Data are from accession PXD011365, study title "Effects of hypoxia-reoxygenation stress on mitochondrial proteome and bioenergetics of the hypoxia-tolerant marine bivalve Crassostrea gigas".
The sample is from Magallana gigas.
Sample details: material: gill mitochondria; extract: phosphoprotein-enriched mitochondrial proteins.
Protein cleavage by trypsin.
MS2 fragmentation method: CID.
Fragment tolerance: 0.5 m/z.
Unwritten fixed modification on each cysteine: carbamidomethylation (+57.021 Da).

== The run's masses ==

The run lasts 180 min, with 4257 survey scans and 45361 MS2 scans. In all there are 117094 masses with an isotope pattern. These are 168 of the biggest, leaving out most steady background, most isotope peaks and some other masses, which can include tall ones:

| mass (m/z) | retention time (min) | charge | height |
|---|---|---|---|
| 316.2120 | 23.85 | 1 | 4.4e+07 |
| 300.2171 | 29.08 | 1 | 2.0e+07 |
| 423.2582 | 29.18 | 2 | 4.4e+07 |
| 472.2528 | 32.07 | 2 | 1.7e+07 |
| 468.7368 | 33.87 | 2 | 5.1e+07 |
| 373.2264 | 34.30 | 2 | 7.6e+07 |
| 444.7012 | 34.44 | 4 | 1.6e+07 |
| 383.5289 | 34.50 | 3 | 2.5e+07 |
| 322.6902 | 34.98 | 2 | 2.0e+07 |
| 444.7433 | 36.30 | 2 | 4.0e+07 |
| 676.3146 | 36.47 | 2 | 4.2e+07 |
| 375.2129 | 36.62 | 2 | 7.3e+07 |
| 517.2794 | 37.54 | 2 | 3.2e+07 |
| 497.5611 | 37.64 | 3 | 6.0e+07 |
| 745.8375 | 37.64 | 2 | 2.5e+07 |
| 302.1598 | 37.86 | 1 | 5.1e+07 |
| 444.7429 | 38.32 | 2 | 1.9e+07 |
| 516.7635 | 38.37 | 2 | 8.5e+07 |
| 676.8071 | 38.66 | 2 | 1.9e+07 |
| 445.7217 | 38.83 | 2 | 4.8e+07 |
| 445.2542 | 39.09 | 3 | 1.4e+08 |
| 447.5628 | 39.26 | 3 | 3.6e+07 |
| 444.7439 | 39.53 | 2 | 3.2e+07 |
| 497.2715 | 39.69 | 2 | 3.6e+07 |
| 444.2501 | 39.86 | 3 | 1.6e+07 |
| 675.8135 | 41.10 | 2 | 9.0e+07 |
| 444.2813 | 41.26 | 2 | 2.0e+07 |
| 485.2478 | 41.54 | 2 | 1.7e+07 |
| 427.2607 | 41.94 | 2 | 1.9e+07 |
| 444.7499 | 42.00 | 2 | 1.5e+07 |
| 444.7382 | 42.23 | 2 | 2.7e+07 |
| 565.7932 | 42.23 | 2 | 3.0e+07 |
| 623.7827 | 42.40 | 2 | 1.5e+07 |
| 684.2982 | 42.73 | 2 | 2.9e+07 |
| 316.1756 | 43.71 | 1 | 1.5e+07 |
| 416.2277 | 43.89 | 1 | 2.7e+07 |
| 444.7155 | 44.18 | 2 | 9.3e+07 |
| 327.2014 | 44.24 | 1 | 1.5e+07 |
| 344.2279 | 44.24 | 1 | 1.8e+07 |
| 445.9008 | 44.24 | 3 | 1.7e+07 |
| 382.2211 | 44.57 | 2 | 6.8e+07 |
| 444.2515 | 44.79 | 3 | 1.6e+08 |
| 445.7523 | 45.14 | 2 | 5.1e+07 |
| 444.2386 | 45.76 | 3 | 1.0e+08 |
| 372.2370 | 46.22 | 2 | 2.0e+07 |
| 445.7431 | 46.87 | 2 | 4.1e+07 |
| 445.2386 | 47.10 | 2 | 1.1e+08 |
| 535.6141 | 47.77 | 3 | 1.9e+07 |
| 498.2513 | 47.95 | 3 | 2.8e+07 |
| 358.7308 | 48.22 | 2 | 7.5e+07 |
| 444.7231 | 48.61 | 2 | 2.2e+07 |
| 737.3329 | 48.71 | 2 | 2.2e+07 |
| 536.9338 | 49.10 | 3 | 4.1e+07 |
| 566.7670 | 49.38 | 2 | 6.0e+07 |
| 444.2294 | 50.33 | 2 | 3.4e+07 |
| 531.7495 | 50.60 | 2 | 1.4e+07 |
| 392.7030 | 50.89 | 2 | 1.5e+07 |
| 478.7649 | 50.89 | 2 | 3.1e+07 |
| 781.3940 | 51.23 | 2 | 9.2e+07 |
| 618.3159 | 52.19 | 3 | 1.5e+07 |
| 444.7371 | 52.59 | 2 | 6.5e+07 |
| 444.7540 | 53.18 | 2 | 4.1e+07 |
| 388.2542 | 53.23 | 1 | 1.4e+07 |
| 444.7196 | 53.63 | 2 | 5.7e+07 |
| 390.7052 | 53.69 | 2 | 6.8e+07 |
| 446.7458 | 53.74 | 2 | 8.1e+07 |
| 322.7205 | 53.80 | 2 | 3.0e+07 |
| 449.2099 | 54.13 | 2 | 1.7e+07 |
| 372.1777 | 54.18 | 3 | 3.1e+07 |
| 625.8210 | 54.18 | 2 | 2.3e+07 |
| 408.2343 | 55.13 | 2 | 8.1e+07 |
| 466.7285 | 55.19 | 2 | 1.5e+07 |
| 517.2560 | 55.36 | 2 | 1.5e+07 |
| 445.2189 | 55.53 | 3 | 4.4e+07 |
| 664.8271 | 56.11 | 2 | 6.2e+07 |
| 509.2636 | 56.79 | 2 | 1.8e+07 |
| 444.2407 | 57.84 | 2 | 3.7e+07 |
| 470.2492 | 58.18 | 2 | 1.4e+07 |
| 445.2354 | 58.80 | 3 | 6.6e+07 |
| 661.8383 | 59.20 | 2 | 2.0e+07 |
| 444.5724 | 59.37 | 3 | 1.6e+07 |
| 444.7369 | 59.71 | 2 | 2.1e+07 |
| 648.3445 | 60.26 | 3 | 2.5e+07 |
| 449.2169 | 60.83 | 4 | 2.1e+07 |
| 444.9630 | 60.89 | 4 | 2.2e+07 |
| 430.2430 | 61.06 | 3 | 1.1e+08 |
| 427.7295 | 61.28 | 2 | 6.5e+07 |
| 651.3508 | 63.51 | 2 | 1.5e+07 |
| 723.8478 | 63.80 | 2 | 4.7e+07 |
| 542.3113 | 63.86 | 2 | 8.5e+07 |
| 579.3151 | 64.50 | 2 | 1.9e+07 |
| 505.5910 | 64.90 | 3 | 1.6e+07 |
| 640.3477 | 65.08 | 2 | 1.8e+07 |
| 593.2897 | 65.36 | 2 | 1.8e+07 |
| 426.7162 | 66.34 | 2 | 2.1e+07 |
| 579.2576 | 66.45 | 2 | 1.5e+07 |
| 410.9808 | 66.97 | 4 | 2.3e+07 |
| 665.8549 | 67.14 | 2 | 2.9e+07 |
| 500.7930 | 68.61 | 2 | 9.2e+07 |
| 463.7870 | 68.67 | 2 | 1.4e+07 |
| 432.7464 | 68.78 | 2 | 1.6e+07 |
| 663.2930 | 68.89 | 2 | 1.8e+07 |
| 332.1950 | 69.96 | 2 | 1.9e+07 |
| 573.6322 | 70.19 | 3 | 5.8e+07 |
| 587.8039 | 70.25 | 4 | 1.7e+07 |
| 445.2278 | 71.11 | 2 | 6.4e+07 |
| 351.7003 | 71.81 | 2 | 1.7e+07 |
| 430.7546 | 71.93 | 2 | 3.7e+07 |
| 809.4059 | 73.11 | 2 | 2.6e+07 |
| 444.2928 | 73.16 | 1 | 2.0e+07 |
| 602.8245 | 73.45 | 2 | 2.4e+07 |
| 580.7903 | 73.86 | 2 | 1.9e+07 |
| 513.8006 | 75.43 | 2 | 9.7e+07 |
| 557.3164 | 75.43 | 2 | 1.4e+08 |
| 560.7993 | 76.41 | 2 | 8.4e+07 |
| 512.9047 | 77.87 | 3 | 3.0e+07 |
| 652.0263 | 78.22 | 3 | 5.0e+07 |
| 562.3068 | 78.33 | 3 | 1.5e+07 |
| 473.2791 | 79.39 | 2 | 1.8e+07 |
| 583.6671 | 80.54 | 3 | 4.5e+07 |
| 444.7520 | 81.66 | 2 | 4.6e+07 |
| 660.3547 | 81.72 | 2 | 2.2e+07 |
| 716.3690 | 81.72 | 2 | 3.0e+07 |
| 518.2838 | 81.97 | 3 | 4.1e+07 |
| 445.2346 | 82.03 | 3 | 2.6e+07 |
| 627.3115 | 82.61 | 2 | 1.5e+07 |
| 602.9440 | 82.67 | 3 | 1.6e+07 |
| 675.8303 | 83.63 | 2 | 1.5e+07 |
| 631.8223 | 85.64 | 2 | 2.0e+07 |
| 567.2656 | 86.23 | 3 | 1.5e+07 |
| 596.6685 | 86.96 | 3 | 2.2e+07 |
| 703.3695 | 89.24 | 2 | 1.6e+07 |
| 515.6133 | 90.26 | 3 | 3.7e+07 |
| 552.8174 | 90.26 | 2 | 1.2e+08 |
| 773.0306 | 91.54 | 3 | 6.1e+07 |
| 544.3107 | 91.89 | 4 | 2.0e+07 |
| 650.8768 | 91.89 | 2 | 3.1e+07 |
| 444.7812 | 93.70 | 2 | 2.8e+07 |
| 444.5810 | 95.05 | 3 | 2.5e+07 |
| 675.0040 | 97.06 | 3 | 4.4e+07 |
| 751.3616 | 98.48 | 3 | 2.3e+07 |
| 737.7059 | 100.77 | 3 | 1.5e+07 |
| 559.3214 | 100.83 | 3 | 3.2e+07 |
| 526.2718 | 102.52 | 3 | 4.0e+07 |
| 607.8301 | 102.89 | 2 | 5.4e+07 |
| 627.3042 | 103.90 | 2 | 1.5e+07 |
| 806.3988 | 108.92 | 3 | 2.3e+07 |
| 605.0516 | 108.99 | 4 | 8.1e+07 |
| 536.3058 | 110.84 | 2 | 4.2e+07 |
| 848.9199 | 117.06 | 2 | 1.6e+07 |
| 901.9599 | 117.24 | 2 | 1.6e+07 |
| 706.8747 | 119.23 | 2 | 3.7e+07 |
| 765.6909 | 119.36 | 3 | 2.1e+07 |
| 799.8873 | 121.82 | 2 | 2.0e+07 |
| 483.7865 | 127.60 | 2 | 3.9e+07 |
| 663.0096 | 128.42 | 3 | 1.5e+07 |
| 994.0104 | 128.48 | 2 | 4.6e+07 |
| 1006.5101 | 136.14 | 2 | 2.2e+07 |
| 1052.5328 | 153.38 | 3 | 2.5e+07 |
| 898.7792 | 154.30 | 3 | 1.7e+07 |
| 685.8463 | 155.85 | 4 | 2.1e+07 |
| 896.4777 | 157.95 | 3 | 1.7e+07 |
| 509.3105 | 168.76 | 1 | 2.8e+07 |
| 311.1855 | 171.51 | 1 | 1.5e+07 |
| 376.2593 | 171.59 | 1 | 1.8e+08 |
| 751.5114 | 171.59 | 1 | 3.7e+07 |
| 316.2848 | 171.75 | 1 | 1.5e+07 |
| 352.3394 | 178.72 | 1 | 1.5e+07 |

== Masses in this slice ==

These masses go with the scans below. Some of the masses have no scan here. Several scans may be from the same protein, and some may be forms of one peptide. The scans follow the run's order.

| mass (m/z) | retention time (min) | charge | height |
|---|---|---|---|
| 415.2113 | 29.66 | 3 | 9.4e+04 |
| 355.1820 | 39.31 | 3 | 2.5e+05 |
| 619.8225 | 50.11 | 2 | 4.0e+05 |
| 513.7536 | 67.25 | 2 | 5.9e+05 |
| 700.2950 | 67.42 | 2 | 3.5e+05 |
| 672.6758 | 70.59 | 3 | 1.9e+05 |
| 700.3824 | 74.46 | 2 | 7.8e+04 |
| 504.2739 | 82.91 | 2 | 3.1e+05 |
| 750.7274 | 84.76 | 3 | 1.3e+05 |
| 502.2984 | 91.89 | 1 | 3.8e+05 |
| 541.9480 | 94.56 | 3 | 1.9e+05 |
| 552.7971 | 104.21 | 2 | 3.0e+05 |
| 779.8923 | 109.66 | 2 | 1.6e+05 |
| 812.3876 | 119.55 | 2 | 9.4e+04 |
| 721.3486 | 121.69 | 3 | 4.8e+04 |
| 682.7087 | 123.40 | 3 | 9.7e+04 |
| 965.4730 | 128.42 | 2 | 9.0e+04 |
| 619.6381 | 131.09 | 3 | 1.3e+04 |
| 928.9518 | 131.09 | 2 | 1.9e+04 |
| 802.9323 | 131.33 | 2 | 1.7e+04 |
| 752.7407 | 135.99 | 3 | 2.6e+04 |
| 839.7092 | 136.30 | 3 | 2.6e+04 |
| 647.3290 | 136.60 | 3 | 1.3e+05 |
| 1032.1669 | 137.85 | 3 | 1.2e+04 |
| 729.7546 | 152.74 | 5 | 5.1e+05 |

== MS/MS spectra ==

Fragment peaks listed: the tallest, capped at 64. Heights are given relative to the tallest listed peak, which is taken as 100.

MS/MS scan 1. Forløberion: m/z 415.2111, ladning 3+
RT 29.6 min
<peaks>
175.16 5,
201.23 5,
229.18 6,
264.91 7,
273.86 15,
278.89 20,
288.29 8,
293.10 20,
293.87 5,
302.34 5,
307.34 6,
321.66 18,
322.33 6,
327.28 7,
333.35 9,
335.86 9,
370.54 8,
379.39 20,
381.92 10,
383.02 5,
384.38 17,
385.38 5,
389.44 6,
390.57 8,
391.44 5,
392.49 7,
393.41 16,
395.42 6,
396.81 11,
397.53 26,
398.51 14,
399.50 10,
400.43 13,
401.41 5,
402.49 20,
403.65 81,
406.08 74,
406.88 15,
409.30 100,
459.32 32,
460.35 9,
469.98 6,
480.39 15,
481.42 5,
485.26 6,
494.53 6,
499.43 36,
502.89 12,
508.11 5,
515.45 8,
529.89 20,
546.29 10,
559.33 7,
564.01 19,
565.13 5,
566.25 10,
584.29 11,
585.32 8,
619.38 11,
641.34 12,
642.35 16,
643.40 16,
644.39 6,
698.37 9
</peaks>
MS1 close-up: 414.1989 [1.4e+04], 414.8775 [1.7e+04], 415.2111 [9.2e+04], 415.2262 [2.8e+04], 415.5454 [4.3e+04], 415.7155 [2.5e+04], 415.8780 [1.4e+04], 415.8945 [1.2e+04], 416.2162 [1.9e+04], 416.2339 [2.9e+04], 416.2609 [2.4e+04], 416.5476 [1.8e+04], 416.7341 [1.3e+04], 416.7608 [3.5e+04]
Peak assignments:
175.16,y1
201.23,a2
229.18,b2
273.86,y5(2+)
288.29,y2
302.34,y6(2+)
384.38,b8-18(2+) or y3-18
393.41,b8(2+)
402.49,y3
409.30,precursor-18(3+)
459.32,y4
460.35,y4 M+1
499.43,y10-18(2+)
546.29,y5
566.25,b5-18
584.29,b5
641.34,b6
698.37,b7
Top hit: VEHAFGGSGNLR
Match confidence: very high
Source protein: BRISC and BRCA1-A complex member 2 (A0A8W8IDL5, Magallana gigas)

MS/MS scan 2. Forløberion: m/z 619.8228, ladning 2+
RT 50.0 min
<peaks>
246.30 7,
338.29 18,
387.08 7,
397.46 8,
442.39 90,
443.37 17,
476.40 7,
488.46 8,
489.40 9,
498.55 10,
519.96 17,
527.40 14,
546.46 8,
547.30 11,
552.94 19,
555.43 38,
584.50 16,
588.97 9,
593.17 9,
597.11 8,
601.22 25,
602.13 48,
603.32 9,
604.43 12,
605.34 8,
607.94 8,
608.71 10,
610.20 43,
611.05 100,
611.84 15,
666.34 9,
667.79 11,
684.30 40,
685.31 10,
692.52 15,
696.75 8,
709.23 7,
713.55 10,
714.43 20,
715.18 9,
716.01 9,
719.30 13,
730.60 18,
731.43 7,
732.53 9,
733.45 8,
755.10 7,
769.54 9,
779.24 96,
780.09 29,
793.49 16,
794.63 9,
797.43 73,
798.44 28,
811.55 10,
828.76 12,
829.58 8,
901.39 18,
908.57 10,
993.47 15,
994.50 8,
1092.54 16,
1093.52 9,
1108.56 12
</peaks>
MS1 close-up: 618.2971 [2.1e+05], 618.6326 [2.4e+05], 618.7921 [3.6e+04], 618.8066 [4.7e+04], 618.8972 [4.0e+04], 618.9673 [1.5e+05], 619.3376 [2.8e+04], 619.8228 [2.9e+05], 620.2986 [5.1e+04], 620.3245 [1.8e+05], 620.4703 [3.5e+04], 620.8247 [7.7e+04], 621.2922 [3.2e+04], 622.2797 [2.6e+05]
Peak assignments:
246.30,y2
397.46,y7(2+)
442.39,y4
443.37,y4 M+1
498.55,y9(2+)
546.46,y10-18(2+)
547.30,b5
555.43,y5
611.05,precursor-18(2+)
666.34,b6-18
684.30,b6
685.31,b6 M+1
692.52,y6
793.49,y7
794.63,y7 M+1
797.43,b7
798.44,b7 M+1
908.57,y8
993.47,b9
994.50,b9 M+1
1092.54,b10
1093.52,b10 M+1
Top hit: [+42.0106]-SNSDTHIPVVK
Match confidence: very high
Source protein: non-specific serine/threonine protein kinase (A0A8W8I6P8, Magallana gigas)

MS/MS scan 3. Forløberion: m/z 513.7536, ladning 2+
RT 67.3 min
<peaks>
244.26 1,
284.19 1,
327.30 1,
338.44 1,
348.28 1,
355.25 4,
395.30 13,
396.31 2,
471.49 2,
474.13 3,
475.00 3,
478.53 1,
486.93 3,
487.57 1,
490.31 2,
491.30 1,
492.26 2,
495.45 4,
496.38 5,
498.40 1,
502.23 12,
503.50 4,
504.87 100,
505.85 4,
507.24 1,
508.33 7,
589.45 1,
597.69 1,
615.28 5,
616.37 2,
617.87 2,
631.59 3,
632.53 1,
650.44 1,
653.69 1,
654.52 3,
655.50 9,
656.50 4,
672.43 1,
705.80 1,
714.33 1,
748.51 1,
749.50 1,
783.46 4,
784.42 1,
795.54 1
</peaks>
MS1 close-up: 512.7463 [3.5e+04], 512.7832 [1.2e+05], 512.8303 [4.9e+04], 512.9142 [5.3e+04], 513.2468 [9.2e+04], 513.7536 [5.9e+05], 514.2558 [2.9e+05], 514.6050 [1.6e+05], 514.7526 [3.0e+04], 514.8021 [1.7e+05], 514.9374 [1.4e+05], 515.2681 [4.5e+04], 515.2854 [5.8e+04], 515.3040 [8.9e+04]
Peak assignments:
355.25,b4-17
395.30,y3
396.31,y3 M+1
490.31,y4-18
502.23,b5-17
504.87,precursor-18(2+)
508.33,y4
615.28,b6-17
616.37,b6-17 M+1
655.50,y5
656.50,y5 M+1
783.46,y7
784.42,y7 M+1
Top hit: QDGAFLGYR
Match confidence: very high
Source protein: non-specific serine/threonine protein kinase (A0A8W8I6P8, Magallana gigas)

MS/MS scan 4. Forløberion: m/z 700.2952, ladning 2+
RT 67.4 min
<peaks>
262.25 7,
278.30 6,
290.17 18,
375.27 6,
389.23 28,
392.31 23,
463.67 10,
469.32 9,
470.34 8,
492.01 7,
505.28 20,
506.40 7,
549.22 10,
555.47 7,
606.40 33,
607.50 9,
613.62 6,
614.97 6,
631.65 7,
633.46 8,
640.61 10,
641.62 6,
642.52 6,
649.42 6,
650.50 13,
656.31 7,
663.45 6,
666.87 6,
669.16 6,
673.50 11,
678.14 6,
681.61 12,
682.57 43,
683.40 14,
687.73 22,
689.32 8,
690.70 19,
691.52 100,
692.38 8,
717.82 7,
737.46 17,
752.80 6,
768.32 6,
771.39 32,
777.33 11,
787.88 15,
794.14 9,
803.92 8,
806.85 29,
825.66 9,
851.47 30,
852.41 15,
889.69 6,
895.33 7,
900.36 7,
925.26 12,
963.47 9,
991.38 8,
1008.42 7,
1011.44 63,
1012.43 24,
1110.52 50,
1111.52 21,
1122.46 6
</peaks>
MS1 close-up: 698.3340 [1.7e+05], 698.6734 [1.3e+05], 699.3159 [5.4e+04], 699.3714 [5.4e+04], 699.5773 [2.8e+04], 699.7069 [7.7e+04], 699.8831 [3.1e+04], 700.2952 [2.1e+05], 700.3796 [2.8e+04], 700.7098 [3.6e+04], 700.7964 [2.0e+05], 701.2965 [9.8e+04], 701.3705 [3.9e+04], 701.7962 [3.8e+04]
Peak assignments:
262.25,a2
278.30,y2
290.17,b2
375.27,y3-17
389.23,b3
392.31,y3
505.28,y4
549.22,b4
606.40,y5
607.50,y5 M+1
691.52,precursor-18(2+)
737.46,y6
777.33,b6-17
851.47,y7
852.41,y7 M+1
895.33,b7
991.38,b8-17
1008.42,b8
1011.44,y8
1012.43,y8 M+1
1110.52,y9
1111.52,y9 M+1
1122.46,b9
Top hit: CEVCNMTLNMK
Match confidence: very high
Source protein: LIM and SH3 domain protein Lasp (CGI_10024066, K1QNP7, Magallana gigas)

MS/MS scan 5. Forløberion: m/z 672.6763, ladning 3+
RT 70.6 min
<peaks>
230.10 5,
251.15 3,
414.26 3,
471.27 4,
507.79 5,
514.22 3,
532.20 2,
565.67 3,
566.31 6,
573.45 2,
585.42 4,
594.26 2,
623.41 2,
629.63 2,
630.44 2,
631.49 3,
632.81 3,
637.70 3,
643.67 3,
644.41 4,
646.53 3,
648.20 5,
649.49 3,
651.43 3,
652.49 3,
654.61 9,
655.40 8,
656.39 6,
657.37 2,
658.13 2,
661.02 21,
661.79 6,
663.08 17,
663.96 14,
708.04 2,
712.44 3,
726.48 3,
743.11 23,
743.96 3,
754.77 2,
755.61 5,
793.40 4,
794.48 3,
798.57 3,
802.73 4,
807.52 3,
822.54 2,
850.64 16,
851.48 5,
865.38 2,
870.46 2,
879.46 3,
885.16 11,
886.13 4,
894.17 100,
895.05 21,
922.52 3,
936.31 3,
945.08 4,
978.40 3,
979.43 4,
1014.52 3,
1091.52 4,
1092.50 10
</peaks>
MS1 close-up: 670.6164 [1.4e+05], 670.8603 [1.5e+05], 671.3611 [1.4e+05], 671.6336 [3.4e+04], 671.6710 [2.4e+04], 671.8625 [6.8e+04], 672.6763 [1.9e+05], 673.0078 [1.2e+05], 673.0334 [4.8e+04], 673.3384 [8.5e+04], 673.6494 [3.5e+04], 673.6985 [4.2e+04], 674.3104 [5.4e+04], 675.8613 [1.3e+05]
Peak assignments:
230.10,b2
471.27,y4
532.20,b5
573.45,y10(2+)
585.42,y5
631.49,b11(2+)
743.11,y13(2+)
755.61,y7
850.64,y15(2+)
870.46,y8
885.16,y16-18(2+)
894.17,y16(2+)
Top hit: TQSSQPEIFKDVANPAQR
Match confidence: very high
Source protein: Anion exchange protein (A0A8W8KXZ1, Magallana gigas)

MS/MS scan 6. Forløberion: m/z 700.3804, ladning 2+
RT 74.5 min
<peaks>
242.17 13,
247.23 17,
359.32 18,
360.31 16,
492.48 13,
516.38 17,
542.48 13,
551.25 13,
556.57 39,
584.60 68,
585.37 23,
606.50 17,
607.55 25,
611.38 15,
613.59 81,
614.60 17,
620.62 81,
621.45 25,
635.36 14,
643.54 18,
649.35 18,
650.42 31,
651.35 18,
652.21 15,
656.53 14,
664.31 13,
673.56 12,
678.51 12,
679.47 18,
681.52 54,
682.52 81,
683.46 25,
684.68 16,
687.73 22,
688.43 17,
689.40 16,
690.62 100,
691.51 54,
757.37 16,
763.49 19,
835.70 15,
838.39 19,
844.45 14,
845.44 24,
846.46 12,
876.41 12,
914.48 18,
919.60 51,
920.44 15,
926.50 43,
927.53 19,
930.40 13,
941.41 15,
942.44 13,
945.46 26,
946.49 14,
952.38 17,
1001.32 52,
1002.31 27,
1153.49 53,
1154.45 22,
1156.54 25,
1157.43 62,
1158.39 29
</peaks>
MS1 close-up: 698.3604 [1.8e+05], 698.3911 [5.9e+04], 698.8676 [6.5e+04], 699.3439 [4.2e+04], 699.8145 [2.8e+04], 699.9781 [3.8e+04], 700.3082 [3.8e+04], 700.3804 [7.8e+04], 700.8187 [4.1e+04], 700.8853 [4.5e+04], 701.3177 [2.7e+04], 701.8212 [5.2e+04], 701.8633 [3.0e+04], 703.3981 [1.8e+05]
Peak assignments:
606.50,y11(2+)
650.42,y6
763.49,y7
926.50,y8
927.53,y8 M+1
1156.54,b11
Top hit: STDAVYIGLHVPK
Match confidence: high
Source protein: Anion exchange protein (A0A8W8KXZ1, Magallana gigas)

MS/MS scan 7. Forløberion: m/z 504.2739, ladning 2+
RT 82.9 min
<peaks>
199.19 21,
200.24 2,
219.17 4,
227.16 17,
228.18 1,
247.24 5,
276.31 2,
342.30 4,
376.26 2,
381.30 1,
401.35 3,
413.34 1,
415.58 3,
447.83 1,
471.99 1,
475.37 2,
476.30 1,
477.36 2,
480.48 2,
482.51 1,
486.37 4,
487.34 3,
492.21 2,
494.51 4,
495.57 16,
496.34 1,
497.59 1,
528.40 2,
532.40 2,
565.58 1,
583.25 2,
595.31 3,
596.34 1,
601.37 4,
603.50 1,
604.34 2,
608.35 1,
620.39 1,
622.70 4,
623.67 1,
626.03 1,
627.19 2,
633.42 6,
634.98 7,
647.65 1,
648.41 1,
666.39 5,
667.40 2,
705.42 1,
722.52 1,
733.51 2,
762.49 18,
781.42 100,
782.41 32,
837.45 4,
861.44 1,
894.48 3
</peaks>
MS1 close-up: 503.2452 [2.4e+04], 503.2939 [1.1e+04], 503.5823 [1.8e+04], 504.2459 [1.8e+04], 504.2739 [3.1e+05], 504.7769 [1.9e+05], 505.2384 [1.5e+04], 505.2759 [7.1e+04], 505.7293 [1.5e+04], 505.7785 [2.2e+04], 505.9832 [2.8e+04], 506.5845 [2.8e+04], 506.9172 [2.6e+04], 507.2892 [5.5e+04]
Peak assignments:
199.19,a2
227.16,b2
342.30,b3
495.57,precursor-18(2+)
595.31,y5
596.34,y5 M+1
666.39,y6
667.40,y6 M+1
781.42,y7
782.41,y7 M+1
894.48,y8
Top hit: LIDADVFSK
Match confidence: very high
Source protein: Copine-8 (CGI_10026413, K1RJI9, Magallana gigas)

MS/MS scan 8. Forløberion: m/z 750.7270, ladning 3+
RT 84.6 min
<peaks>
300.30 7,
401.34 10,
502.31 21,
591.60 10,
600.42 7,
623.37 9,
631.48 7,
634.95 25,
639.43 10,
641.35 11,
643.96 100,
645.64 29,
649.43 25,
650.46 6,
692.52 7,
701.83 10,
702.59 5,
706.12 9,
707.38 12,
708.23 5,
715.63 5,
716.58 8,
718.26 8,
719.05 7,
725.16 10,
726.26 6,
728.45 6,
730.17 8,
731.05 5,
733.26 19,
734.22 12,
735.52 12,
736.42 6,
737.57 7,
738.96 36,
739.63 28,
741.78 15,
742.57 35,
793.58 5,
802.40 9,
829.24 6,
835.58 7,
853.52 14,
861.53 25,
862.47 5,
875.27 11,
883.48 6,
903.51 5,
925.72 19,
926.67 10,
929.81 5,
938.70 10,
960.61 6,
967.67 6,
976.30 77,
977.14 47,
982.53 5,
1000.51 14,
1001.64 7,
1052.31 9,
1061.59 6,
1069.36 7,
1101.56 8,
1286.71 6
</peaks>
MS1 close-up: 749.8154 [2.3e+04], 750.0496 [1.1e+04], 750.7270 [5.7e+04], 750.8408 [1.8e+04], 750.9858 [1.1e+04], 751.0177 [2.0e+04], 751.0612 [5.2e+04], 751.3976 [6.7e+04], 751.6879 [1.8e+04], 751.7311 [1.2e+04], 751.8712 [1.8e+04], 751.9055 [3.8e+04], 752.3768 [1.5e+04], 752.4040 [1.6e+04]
Peak assignments:
300.30,b2
401.34,b3
502.31,b4
591.60,y11(2+)
733.26,b13(2+)
875.27,y16(2+)
883.48,y8
925.72,y17(2+)
938.70,b17(2+)
976.30,y18(2+)
Top hit: IWTTGRPQEPNSPINALPMK
Match confidence: moderate
Alternatives: TGASKGFGFIRFLEYDSQVK - very low
The evidence is split between these peptides.
Source protein: Xaa-Pro aminopeptidase 1 (A0A8W8J6N4, Magallana gigas), if the peptide is right

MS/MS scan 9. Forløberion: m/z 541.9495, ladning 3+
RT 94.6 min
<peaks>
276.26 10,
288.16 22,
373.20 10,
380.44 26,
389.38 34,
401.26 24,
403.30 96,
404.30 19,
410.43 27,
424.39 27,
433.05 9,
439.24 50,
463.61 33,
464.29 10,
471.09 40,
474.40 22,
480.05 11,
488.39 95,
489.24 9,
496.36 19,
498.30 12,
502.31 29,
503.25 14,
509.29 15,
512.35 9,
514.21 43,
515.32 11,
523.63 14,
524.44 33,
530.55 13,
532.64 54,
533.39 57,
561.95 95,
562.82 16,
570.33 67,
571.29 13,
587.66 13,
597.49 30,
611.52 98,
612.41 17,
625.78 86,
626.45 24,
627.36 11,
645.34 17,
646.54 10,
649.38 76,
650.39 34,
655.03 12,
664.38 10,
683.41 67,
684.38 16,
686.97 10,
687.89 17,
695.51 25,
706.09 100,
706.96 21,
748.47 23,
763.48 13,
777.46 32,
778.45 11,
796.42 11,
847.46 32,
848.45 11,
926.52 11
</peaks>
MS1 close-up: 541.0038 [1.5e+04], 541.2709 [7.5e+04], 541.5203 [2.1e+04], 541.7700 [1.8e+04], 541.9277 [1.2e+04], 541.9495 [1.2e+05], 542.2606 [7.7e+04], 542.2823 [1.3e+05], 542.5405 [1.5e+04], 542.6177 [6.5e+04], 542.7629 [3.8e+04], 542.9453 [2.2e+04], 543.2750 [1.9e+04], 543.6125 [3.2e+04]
Peak assignments:
288.16,y2-18
389.38,y6(2+)
403.30,y3
404.30,y3 M+1
424.39,b7(2+)
488.39,b8(2+)
502.31,y4
561.95,b9(2+)
611.52,b10(2+)
649.38,y5
650.39,y5 M+1
695.51,y11(2+)
748.47,b6
777.46,y6
778.45,y6 M+1
847.46,b7
848.45,b7 M+1
Top hit: YAERDIVQFVPMR
Match confidence: very high
Source protein: Copine-8 (CGI_10026413, K1RJI9, Magallana gigas)

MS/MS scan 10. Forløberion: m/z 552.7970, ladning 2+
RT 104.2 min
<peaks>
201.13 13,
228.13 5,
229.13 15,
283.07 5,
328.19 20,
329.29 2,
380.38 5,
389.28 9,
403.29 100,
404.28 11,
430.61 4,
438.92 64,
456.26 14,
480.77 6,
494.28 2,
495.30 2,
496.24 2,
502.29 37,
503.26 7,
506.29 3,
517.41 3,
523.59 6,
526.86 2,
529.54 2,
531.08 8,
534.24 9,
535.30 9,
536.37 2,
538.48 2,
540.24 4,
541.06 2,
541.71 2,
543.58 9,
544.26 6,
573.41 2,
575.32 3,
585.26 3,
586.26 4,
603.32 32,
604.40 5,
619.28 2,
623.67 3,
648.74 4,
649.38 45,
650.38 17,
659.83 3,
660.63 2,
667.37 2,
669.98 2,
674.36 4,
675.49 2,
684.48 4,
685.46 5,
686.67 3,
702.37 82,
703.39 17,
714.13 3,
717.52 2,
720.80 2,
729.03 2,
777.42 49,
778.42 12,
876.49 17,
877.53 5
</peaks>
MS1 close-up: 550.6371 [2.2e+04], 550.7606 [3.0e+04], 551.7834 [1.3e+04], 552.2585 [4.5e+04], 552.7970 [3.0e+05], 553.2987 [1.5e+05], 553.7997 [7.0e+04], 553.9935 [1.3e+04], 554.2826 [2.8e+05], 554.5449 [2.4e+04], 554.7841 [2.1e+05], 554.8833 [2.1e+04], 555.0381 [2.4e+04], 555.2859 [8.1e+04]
Compared with scan 9, this peptide measures about 519.25 Da lighter. Shared peaks include that scan's y3, y4, y5, y6 and y6(2+). Shifted by that mass: that scan's b6 to 229.13 (b2 here), b7 to 328.19 (b3 here).
Peak assignments:
201.13,a2
229.13,b2
328.19,b3
389.28,y6(2+)
403.29,y3
404.28,y3 M+1
438.92,y7(2+)
456.26,b4
502.29,y4
503.26,y4 M+1
543.58,precursor-18(2+)
575.32,a5
585.26,b5-18
586.26,b5-17
603.32,b5
604.40,b5 M+1
649.38,y5
650.38,y5 M+1
674.36,a6
684.48,b6-18
685.46,b6-17
702.37,b6
703.39,b6 M+1
777.42,y6
778.42,y6 M+1
876.49,y7
877.53,y7 M+1
Top hit: DIVQFVPMR
Match confidence: very high
Source protein: Copine-8 (CGI_10026413, K1RJI9, Magallana gigas)

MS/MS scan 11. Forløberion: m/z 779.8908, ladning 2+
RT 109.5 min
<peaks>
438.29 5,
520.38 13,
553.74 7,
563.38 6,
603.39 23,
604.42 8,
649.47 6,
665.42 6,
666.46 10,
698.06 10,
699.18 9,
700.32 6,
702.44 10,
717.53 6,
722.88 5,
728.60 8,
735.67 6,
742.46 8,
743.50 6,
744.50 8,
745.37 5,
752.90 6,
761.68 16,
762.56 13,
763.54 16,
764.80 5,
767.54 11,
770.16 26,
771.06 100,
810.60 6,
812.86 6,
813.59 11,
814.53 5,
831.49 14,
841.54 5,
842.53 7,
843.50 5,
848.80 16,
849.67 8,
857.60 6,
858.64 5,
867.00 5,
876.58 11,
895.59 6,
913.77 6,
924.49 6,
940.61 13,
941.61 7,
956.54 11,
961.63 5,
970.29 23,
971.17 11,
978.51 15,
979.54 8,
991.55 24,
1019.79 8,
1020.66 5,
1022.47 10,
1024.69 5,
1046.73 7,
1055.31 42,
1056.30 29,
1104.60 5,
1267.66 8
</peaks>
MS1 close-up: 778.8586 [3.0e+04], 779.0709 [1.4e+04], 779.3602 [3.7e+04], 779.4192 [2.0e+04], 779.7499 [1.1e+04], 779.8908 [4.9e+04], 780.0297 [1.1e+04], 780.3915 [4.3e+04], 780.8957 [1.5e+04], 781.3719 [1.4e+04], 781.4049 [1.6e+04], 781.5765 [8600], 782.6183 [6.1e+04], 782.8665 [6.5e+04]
Peak assignments:
563.38,b5-18
603.39,y5
604.42,y5 M+1
702.44,y6
728.60,b6
771.06,precursor-18(2+)
831.49,y7
857.60,b7
956.54,b8
978.51,y8
979.54,y8 M+1
Top hit: [-17.0265]-QLIDKFEVPDESR
Match confidence: high
Source protein: 39S ribosomal protein L37, mitochondrial (A0A8W8L4U2, Magallana gigas)

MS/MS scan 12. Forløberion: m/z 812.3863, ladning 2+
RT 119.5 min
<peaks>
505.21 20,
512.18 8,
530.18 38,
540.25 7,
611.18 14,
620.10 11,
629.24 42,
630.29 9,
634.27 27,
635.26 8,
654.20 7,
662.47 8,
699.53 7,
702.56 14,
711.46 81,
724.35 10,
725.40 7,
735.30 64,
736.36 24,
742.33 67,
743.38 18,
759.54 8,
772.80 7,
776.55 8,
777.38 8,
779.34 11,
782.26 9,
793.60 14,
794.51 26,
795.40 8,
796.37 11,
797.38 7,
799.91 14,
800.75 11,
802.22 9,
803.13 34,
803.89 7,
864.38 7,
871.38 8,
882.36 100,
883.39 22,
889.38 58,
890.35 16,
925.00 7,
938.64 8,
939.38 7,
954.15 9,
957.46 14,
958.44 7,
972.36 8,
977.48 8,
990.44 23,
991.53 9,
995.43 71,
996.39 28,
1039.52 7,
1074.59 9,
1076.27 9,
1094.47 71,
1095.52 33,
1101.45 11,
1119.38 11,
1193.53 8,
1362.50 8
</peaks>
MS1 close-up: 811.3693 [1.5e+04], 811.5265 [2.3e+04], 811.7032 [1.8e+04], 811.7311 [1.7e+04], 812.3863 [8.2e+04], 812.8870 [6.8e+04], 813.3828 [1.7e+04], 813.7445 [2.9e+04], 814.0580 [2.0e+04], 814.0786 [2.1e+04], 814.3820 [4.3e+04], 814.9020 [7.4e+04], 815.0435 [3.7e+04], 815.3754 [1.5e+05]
Peak assignments:
505.21,y4
512.18,b5-18
530.18,b5
611.18,b6-18
629.24,b6
630.29,b6 M+1
634.27,y5
635.26,y5 M+1
711.46,y12(2+)
724.35,b7-18
735.30,y6
736.36,y6 M+1
742.33,b7
743.38,b7 M+1
803.13,precursor-18(2+)
864.38,y7-18
871.38,b8-18
882.36,y7
883.39,y7 M+1
889.38,b8
890.35,b8 M+1
972.36,b9-18
977.48,y8-18
990.44,b9
991.53,b9 M+1
995.43,y8
996.39,y8 M+1
1094.47,y9
1095.52,y9 M+1
1101.45,b10-18
1119.38,b10
1193.53,y10
1362.50,b12
Top hit: SDPMVVLFTEDQSR
Match confidence: very high
Source protein: Copine-8 (CGI_10026413, K1RJI9, Magallana gigas)

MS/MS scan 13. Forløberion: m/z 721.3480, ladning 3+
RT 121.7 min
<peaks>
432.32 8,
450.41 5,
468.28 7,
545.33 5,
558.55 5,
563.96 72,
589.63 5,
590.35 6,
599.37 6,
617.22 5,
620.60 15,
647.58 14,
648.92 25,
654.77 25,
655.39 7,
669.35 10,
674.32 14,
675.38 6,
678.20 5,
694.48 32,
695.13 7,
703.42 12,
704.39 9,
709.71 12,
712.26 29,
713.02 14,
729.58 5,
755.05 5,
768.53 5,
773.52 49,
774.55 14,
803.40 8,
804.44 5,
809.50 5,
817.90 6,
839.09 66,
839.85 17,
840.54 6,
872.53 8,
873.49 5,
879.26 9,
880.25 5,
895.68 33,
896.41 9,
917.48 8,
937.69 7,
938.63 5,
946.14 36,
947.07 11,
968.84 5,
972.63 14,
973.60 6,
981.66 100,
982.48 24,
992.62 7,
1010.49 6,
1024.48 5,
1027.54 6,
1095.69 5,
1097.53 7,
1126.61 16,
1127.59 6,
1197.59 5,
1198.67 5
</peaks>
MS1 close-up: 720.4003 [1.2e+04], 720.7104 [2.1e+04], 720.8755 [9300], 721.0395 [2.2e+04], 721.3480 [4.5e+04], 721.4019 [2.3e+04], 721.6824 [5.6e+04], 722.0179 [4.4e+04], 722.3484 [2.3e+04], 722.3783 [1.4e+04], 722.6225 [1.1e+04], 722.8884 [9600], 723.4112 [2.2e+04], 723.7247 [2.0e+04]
Peak assignments:
468.28,b5-18
558.55,y9(2+)
654.77,y17(3+)
773.52,y13(2+) or b14(2+)
839.09,y14(2+)
895.68,y15(2+)
946.14,y16(2+)
972.63,y17-18(2+)
981.66,y17(2+)
Top hit: SIATLMSDEVFHDVAYHAR
Match confidence: very high
Source protein: Anion exchange protein (A0A8W8KXZ1, Magallana gigas)

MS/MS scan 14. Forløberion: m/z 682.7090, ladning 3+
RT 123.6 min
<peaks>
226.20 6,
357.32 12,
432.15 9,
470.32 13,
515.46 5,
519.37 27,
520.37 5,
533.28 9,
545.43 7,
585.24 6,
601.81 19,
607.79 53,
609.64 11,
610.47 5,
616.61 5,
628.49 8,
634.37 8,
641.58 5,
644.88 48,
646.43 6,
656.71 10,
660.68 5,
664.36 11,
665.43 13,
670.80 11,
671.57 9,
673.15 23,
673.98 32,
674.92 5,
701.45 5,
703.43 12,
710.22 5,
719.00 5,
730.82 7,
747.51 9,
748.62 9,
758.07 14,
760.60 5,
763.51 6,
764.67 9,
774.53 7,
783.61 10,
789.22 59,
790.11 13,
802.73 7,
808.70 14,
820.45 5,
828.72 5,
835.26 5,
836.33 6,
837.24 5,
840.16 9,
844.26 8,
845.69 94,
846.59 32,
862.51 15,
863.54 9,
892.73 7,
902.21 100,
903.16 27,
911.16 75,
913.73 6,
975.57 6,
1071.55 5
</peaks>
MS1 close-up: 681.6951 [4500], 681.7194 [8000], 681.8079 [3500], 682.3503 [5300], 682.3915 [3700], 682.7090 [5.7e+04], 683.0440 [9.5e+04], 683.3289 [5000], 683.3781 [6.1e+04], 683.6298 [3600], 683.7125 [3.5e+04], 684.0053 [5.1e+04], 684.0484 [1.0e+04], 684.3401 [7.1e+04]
Peak assignments:
226.20,b2-18
357.32,b3
470.32,b4
519.37,y4
520.37,y4 M+1
545.43,y9(2+)
628.49,b6
634.37,y5
710.22,y12(2+)
747.51,y6
760.60,y13(2+)
764.67,b14(2+)
789.22,y14(2+)
845.69,y15(2+)
862.51,y7
863.54,y7 M+1
902.21,y16(2+)
975.57,y8
1071.55,b10
Top hit: DKILGTSLENLDLDPFKK
Match confidence: very high
Source protein: 39S ribosomal protein L37, mitochondrial (A0A8W8L4U2, Magallana gigas)

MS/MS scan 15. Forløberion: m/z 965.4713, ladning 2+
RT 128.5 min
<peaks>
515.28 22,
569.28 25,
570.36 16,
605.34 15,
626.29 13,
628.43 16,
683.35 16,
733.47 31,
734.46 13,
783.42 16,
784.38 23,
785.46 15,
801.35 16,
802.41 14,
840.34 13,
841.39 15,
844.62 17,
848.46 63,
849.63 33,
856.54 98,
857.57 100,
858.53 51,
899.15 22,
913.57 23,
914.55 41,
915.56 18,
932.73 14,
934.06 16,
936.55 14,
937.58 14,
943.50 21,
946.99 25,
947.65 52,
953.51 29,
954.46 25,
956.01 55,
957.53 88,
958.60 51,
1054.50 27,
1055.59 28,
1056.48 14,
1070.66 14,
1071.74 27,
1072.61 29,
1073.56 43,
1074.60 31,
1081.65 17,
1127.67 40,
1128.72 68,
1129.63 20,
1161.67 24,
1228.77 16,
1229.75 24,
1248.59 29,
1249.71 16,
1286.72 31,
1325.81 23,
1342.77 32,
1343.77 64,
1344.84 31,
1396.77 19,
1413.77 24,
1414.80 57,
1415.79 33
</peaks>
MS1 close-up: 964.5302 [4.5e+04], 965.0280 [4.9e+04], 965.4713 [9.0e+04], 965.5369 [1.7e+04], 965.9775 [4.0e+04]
Peak assignments:
515.28,y9(2+)
683.35,b6-18 or y6-17
783.42,y7-18
784.38,b7-18 or y7-17
801.35,y7
1128.72,y10
1229.75,y11
1342.77,y12
Top hit: TGLCRLTVEVTM[+15.9949]DSFGK
Match confidence: very low
Alternatives: LQ[+0.9840]FEYSSLLDQTELSR - very low

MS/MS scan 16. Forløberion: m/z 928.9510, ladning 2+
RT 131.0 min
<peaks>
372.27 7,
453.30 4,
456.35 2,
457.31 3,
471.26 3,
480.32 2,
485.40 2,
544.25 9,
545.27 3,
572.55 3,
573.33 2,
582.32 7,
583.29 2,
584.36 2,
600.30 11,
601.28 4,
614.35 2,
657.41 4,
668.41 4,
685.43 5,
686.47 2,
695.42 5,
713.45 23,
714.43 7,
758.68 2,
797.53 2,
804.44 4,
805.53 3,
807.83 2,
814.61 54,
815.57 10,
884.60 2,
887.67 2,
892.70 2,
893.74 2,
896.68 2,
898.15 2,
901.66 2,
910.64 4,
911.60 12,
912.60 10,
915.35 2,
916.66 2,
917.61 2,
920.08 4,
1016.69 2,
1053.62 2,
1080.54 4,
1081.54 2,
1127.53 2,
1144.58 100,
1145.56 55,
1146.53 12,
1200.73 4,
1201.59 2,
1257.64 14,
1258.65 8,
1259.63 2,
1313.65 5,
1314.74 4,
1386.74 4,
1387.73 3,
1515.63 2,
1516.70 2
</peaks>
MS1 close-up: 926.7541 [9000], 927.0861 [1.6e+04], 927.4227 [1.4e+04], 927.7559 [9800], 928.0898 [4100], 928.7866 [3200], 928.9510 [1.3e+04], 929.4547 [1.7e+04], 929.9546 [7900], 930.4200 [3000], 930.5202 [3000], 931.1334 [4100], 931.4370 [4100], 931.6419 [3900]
Peak assignments:
453.30,b4-18
457.31,y3
471.26,b4
544.25,y4
545.27,y4 M+1
582.32,b5-18
583.29,b5-18 M+1
600.30,b5
601.28,b5 M+1
657.41,y5
685.43,a6
695.42,b6-18
713.45,b6
714.43,b6 M+1
804.44,y6
805.53,y6 M+1
814.61,y13(2+)
915.35,y7-17
920.08,precursor-18(2+)
1053.62,b9
1144.58,y9
1145.56,y9 M+1
1200.73,b10
1201.59,b10 M+1
1257.64,y10
1258.65,y10 M+1
1313.65,b11
1314.74,b11 M+1
1386.74,y11
1387.73,y11 M+1
Top hit: EVLEEIPDQFLSYM[+15.9949]K
Match confidence: very high
Source protein: Copine-8 (CGI_10026413, K1RJI9, Magallana gigas)

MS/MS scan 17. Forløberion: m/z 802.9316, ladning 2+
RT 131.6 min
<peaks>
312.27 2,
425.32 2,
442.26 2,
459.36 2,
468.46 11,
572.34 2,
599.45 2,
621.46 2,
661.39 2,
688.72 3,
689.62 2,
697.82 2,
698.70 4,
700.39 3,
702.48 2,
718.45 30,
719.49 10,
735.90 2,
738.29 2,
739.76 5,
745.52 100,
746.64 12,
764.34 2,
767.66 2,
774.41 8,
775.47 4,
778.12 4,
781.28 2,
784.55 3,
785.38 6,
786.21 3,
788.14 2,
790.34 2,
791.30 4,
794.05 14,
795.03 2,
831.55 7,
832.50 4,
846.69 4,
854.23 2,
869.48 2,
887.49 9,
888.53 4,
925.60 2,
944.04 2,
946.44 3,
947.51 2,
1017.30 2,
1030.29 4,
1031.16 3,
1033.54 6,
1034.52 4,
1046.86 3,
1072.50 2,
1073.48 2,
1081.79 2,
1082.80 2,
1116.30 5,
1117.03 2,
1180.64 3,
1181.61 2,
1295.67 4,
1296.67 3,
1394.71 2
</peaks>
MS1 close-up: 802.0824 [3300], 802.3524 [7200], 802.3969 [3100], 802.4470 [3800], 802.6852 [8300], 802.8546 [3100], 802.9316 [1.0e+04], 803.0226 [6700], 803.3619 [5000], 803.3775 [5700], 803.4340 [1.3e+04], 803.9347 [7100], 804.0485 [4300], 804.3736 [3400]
Peak assignments:
425.32,b4
572.34,b5
697.82,y12(2+)
700.39,y6-18
718.45,y6
719.49,y6 M+1
774.41,b7
775.47,b7 M+1
794.05,precursor-18(2+)
831.55,y7
832.50,y7 M+1
869.48,b8-18
887.49,b8
888.53,b8 M+1
1033.54,y9
1034.52,y9 M+1
1180.64,y10
1181.61,y10 M+1
1295.67,y11
1296.67,y11 M+1
Top hit: LPVDFSDIPPYLTK
Match confidence: very high
Source protein: BRISC and BRCA1-A complex member 2 (A0A8W8IDL5, Magallana gigas)

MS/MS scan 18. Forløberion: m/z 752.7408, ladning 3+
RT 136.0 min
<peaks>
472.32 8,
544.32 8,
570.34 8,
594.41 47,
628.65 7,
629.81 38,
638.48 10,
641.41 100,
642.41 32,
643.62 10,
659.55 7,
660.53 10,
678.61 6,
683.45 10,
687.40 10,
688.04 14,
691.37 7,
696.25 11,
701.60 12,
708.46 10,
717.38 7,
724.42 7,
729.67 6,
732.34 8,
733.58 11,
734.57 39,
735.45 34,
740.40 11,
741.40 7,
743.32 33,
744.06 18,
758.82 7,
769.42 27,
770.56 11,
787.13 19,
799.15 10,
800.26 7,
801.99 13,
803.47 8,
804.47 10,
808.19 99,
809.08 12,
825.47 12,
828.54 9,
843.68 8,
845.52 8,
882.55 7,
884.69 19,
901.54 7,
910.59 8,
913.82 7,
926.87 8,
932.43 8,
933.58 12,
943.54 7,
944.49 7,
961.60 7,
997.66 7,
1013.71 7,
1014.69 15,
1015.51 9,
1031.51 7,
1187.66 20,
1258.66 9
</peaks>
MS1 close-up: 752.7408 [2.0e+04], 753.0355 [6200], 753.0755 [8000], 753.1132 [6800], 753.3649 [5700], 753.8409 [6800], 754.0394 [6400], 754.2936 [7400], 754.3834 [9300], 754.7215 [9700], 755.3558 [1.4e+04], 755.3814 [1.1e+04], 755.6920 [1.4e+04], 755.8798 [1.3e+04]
Peak assignments:
544.32,y5
570.34,b5
641.41,y6
642.41,y6 M+1
683.45,b6
687.40,b12(2+)
740.40,b7
744.06,b13(2+)
769.42,y7
770.56,y7 M+1
787.13,y14(2+)
799.15,b14-18(2+)
808.19,b14(2+)
843.68,y15(2+)
882.55,y8
913.82,b16(2+)
997.66,b18(2+)
Top hit: LIDDLIGKTQEFLQPNPASR as its M+1 isotope
Match confidence: very high
Source protein: Endophilin-A2 (A0A8W8ICQ7, Magallana gigas)

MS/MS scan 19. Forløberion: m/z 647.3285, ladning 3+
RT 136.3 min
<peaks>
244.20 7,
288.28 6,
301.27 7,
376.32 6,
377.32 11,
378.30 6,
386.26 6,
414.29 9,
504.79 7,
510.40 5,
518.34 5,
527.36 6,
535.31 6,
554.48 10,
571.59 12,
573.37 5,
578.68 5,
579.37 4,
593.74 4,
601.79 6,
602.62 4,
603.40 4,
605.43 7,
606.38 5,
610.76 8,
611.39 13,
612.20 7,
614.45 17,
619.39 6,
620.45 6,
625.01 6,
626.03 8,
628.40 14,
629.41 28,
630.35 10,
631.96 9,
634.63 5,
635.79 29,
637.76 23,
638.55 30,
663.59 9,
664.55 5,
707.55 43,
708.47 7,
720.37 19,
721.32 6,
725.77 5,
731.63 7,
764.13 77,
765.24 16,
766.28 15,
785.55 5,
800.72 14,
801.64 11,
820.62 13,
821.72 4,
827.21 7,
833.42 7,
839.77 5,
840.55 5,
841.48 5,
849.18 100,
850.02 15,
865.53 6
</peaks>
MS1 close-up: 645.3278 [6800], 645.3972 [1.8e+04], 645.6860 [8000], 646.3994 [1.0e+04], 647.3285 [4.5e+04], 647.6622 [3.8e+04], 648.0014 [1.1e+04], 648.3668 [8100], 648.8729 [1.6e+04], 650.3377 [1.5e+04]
Peak assignments:
244.20,b2
288.28,y2
301.27,b3
414.29,b4
527.36,b5
535.31,y9(2+)
554.48,b11(2+)
614.45,b6 or y11(2+)
707.55,y13(2+)
720.37,y6
721.32,y6 M+1
764.13,y14(2+)
820.62,y15(2+)
833.42,y7
849.18,y16(2+)
Top hit: DQGLISVASHVLDDSDIR
Match confidence: very high
Source protein: Anion exchange protein (A0A8W8KXZ1, Magallana gigas)

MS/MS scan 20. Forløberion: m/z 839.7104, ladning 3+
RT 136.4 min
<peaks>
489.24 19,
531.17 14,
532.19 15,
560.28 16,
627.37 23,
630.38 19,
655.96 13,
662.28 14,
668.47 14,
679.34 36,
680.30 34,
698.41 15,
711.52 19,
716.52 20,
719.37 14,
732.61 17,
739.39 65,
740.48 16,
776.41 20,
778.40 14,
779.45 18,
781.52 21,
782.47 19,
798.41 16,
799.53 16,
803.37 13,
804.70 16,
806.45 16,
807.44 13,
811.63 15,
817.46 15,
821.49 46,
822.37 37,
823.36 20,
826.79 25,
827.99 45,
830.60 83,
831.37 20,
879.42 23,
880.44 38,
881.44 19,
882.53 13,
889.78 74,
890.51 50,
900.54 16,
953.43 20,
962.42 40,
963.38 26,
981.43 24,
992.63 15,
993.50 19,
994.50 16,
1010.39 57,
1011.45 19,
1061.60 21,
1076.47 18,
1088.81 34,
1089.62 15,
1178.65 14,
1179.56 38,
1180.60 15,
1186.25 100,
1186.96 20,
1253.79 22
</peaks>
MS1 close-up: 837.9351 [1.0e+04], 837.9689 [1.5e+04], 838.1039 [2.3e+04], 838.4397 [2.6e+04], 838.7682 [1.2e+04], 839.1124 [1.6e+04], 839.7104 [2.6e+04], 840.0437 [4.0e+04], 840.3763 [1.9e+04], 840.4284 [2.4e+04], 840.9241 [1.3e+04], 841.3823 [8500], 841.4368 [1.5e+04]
Peak assignments:
489.24,y4-17
739.39,b6
740.48,b6 M+1
806.45,y7
889.78,y16(2+)
953.43,y8
1010.39,y9
1011.45,y9 M+1
1186.25,b21(2+)
Top hit: ALYDFEPENEGELGFNEGDMIK
Match confidence: high
Source protein: Endophilin-A2 (A0A8W8ICQ7, Magallana gigas)

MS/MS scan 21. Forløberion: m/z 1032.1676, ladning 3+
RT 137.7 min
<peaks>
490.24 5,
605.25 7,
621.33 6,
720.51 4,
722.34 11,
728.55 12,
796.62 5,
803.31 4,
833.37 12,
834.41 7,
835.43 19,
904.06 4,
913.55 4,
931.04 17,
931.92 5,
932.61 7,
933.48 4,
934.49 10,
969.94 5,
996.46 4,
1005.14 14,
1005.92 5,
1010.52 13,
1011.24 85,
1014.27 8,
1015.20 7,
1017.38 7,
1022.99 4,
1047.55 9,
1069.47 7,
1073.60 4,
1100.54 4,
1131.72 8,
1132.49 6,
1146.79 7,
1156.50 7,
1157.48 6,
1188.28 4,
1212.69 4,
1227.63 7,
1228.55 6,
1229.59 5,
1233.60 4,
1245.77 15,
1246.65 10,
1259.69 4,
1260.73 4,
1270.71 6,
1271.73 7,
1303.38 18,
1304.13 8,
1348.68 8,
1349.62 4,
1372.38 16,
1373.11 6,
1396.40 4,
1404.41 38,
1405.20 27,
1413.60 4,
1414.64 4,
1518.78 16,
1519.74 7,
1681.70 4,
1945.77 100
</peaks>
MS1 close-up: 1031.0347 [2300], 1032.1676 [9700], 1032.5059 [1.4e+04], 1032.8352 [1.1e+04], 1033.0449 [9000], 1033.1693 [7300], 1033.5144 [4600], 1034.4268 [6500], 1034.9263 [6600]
Compared with scan 19, this peptide measures about 1154.52 Da heavier. Shared peaks include that scan's y6 and y7. Shifted by that mass, divided by the ion's charge: scan 19's b5 to 1681.70 (b14 here), b11(2+) to 1131.72 (b20(2+) here).
Peak assignments:
490.24,y4
605.25,y5
720.51,y6
728.55,b12(2+)
803.31,b6
833.37,y7
834.41,y7 M+1
904.06,y17-18(2+)
931.04,y25(3+)
932.61,y8
933.48,y8 M+1
934.49,b16(2+)
969.94,b17(2+)
1069.47,y9
1131.72,b20(2+)
1146.79,y21(2+)
1156.50,y10
1157.48,y10 M+1
1188.28,b21(2+)
1227.63,y11
1228.55,y11 M+1
1245.77,b22(2+)
1270.71,b10
1303.38,b23(2+)
1404.41,b25(2+)
1413.60,y13
1681.70,b14
Top hit: [+42.0106]-M[+15.9949]DNQQQPVRDQGLISVASHVLDDSDIR
Match confidence: very high
Source protein: Anion exchange protein (A0A8W8KXZ1, Magallana gigas)

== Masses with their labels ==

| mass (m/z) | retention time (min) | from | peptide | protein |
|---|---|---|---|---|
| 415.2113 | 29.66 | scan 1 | VEHAFGGSGNLR | BRISC and BRCA1-A complex member 2 (A0A8W8IDL5) |
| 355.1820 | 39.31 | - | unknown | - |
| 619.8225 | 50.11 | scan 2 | [+42.0106]-SNSDTHIPVVK | non-specific serine/threonine protein kinase (A0A8W8I6P8) |
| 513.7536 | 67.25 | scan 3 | QDGAFLGYR | non-specific serine/threonine protein kinase (A0A8W8I6P8) |
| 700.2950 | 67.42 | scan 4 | CEVCNMTLNMK | LIM and SH3 domain protein Lasp (K1QNP7) |
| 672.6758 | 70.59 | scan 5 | TQSSQPEIFKDVANPAQR | Anion exchange protein (A0A8W8KXZ1) |
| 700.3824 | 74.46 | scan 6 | STDAVYIGLHVPK | Anion exchange protein (A0A8W8KXZ1) |
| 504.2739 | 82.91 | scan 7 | LIDADVFSK | Copine-8 (K1RJI9) |
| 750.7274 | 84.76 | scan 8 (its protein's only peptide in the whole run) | IWTTGRPQEPNSPINALPMK (uncertain) | Xaa-Pro aminopeptidase 1 (A0A8W8J6N4), if the peptide is right (rests on one peptide) |
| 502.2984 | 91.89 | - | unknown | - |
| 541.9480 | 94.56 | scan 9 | YAERDIVQFVPMR | Copine-8 (K1RJI9) |
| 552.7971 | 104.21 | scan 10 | DIVQFVPMR | Copine-8 (K1RJI9) |
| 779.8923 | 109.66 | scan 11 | [-17.0265]-QLIDKFEVPDESR | 39S ribosomal protein L37, mitochondrial (A0A8W8L4U2) |
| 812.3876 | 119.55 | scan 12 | SDPMVVLFTEDQSR | Copine-8 (K1RJI9) |
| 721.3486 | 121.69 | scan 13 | SIATLMSDEVFHDVAYHAR | Anion exchange protein (A0A8W8KXZ1) |
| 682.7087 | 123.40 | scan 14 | DKILGTSLENLDLDPFKK | 39S ribosomal protein L37, mitochondrial (A0A8W8L4U2) |
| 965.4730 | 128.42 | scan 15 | TGLCRLTVEVTM[+15.9949]DSFGK (only a guess) | - |
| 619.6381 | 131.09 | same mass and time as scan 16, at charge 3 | EVLEEIPDQFLSYM[+15.9949]K | Copine-8 (K1RJI9) |
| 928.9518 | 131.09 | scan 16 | EVLEEIPDQFLSYM[+15.9949]K | Copine-8 (K1RJI9) |
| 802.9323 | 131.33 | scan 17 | LPVDFSDIPPYLTK | BRISC and BRCA1-A complex member 2 (A0A8W8IDL5) |
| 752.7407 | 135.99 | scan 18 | LIDDLIGKTQEFLQPNPASR as its M+1 isotope | Endophilin-A2 (A0A8W8ICQ7) |
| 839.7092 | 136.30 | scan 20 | ALYDFEPENEGELGFNEGDMIK | Endophilin-A2 (A0A8W8ICQ7) |
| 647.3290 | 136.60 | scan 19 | DQGLISVASHVLDDSDIR | Anion exchange protein (A0A8W8KXZ1) |
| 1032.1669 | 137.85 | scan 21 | [+42.0106]-M[+15.9949]DNQQQPVRDQGLISVASHVLDDSDIR | Anion exchange protein (A0A8W8KXZ1) |
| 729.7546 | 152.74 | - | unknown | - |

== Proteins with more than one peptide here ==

- Scans 1 and 17: 2 peptides of BRISC and BRCA1-A complex member 2 (A0A8W8IDL5, Magallana gigas). These scans cover residues 167-180 and 212-223 of its 369 residues.
- Scans 2 and 3: 2 peptides of non-specific serine/threonine protein kinase (A0A8W8I6P8, Magallana gigas). These scans cover residues 2-12 and 35-43 of its 563 residues.
- Scans 5, 6, 13, 19 and 21: 5 peptides of Anion exchange protein (A0A8W8KXZ1, Magallana gigas). These scans cover residues 1-27, 31-43, 61-78 and 378-396 of its 1168 residues.
- Scans 7, 9, 10, 12 and 16: 5 peptides of Copine-8 (CGI_10026413, K1RJI9, Magallana gigas). These scans cover residues 27-49, 485-497 and 517-531 of its 558 residues.
- Scans 11 and 14: 2 peptides of 39S ribosomal protein L37, mitochondrial (A0A8W8L4U2, Magallana gigas). These scans cover residues 117-129 and 388-405 of its 430 residues.
- Scans 18 and 20: 2 peptides of Endophilin-A2 (A0A8W8ICQ7, Magallana gigas). These scans cover residues 46-65 and 304-325 of its 359 residues.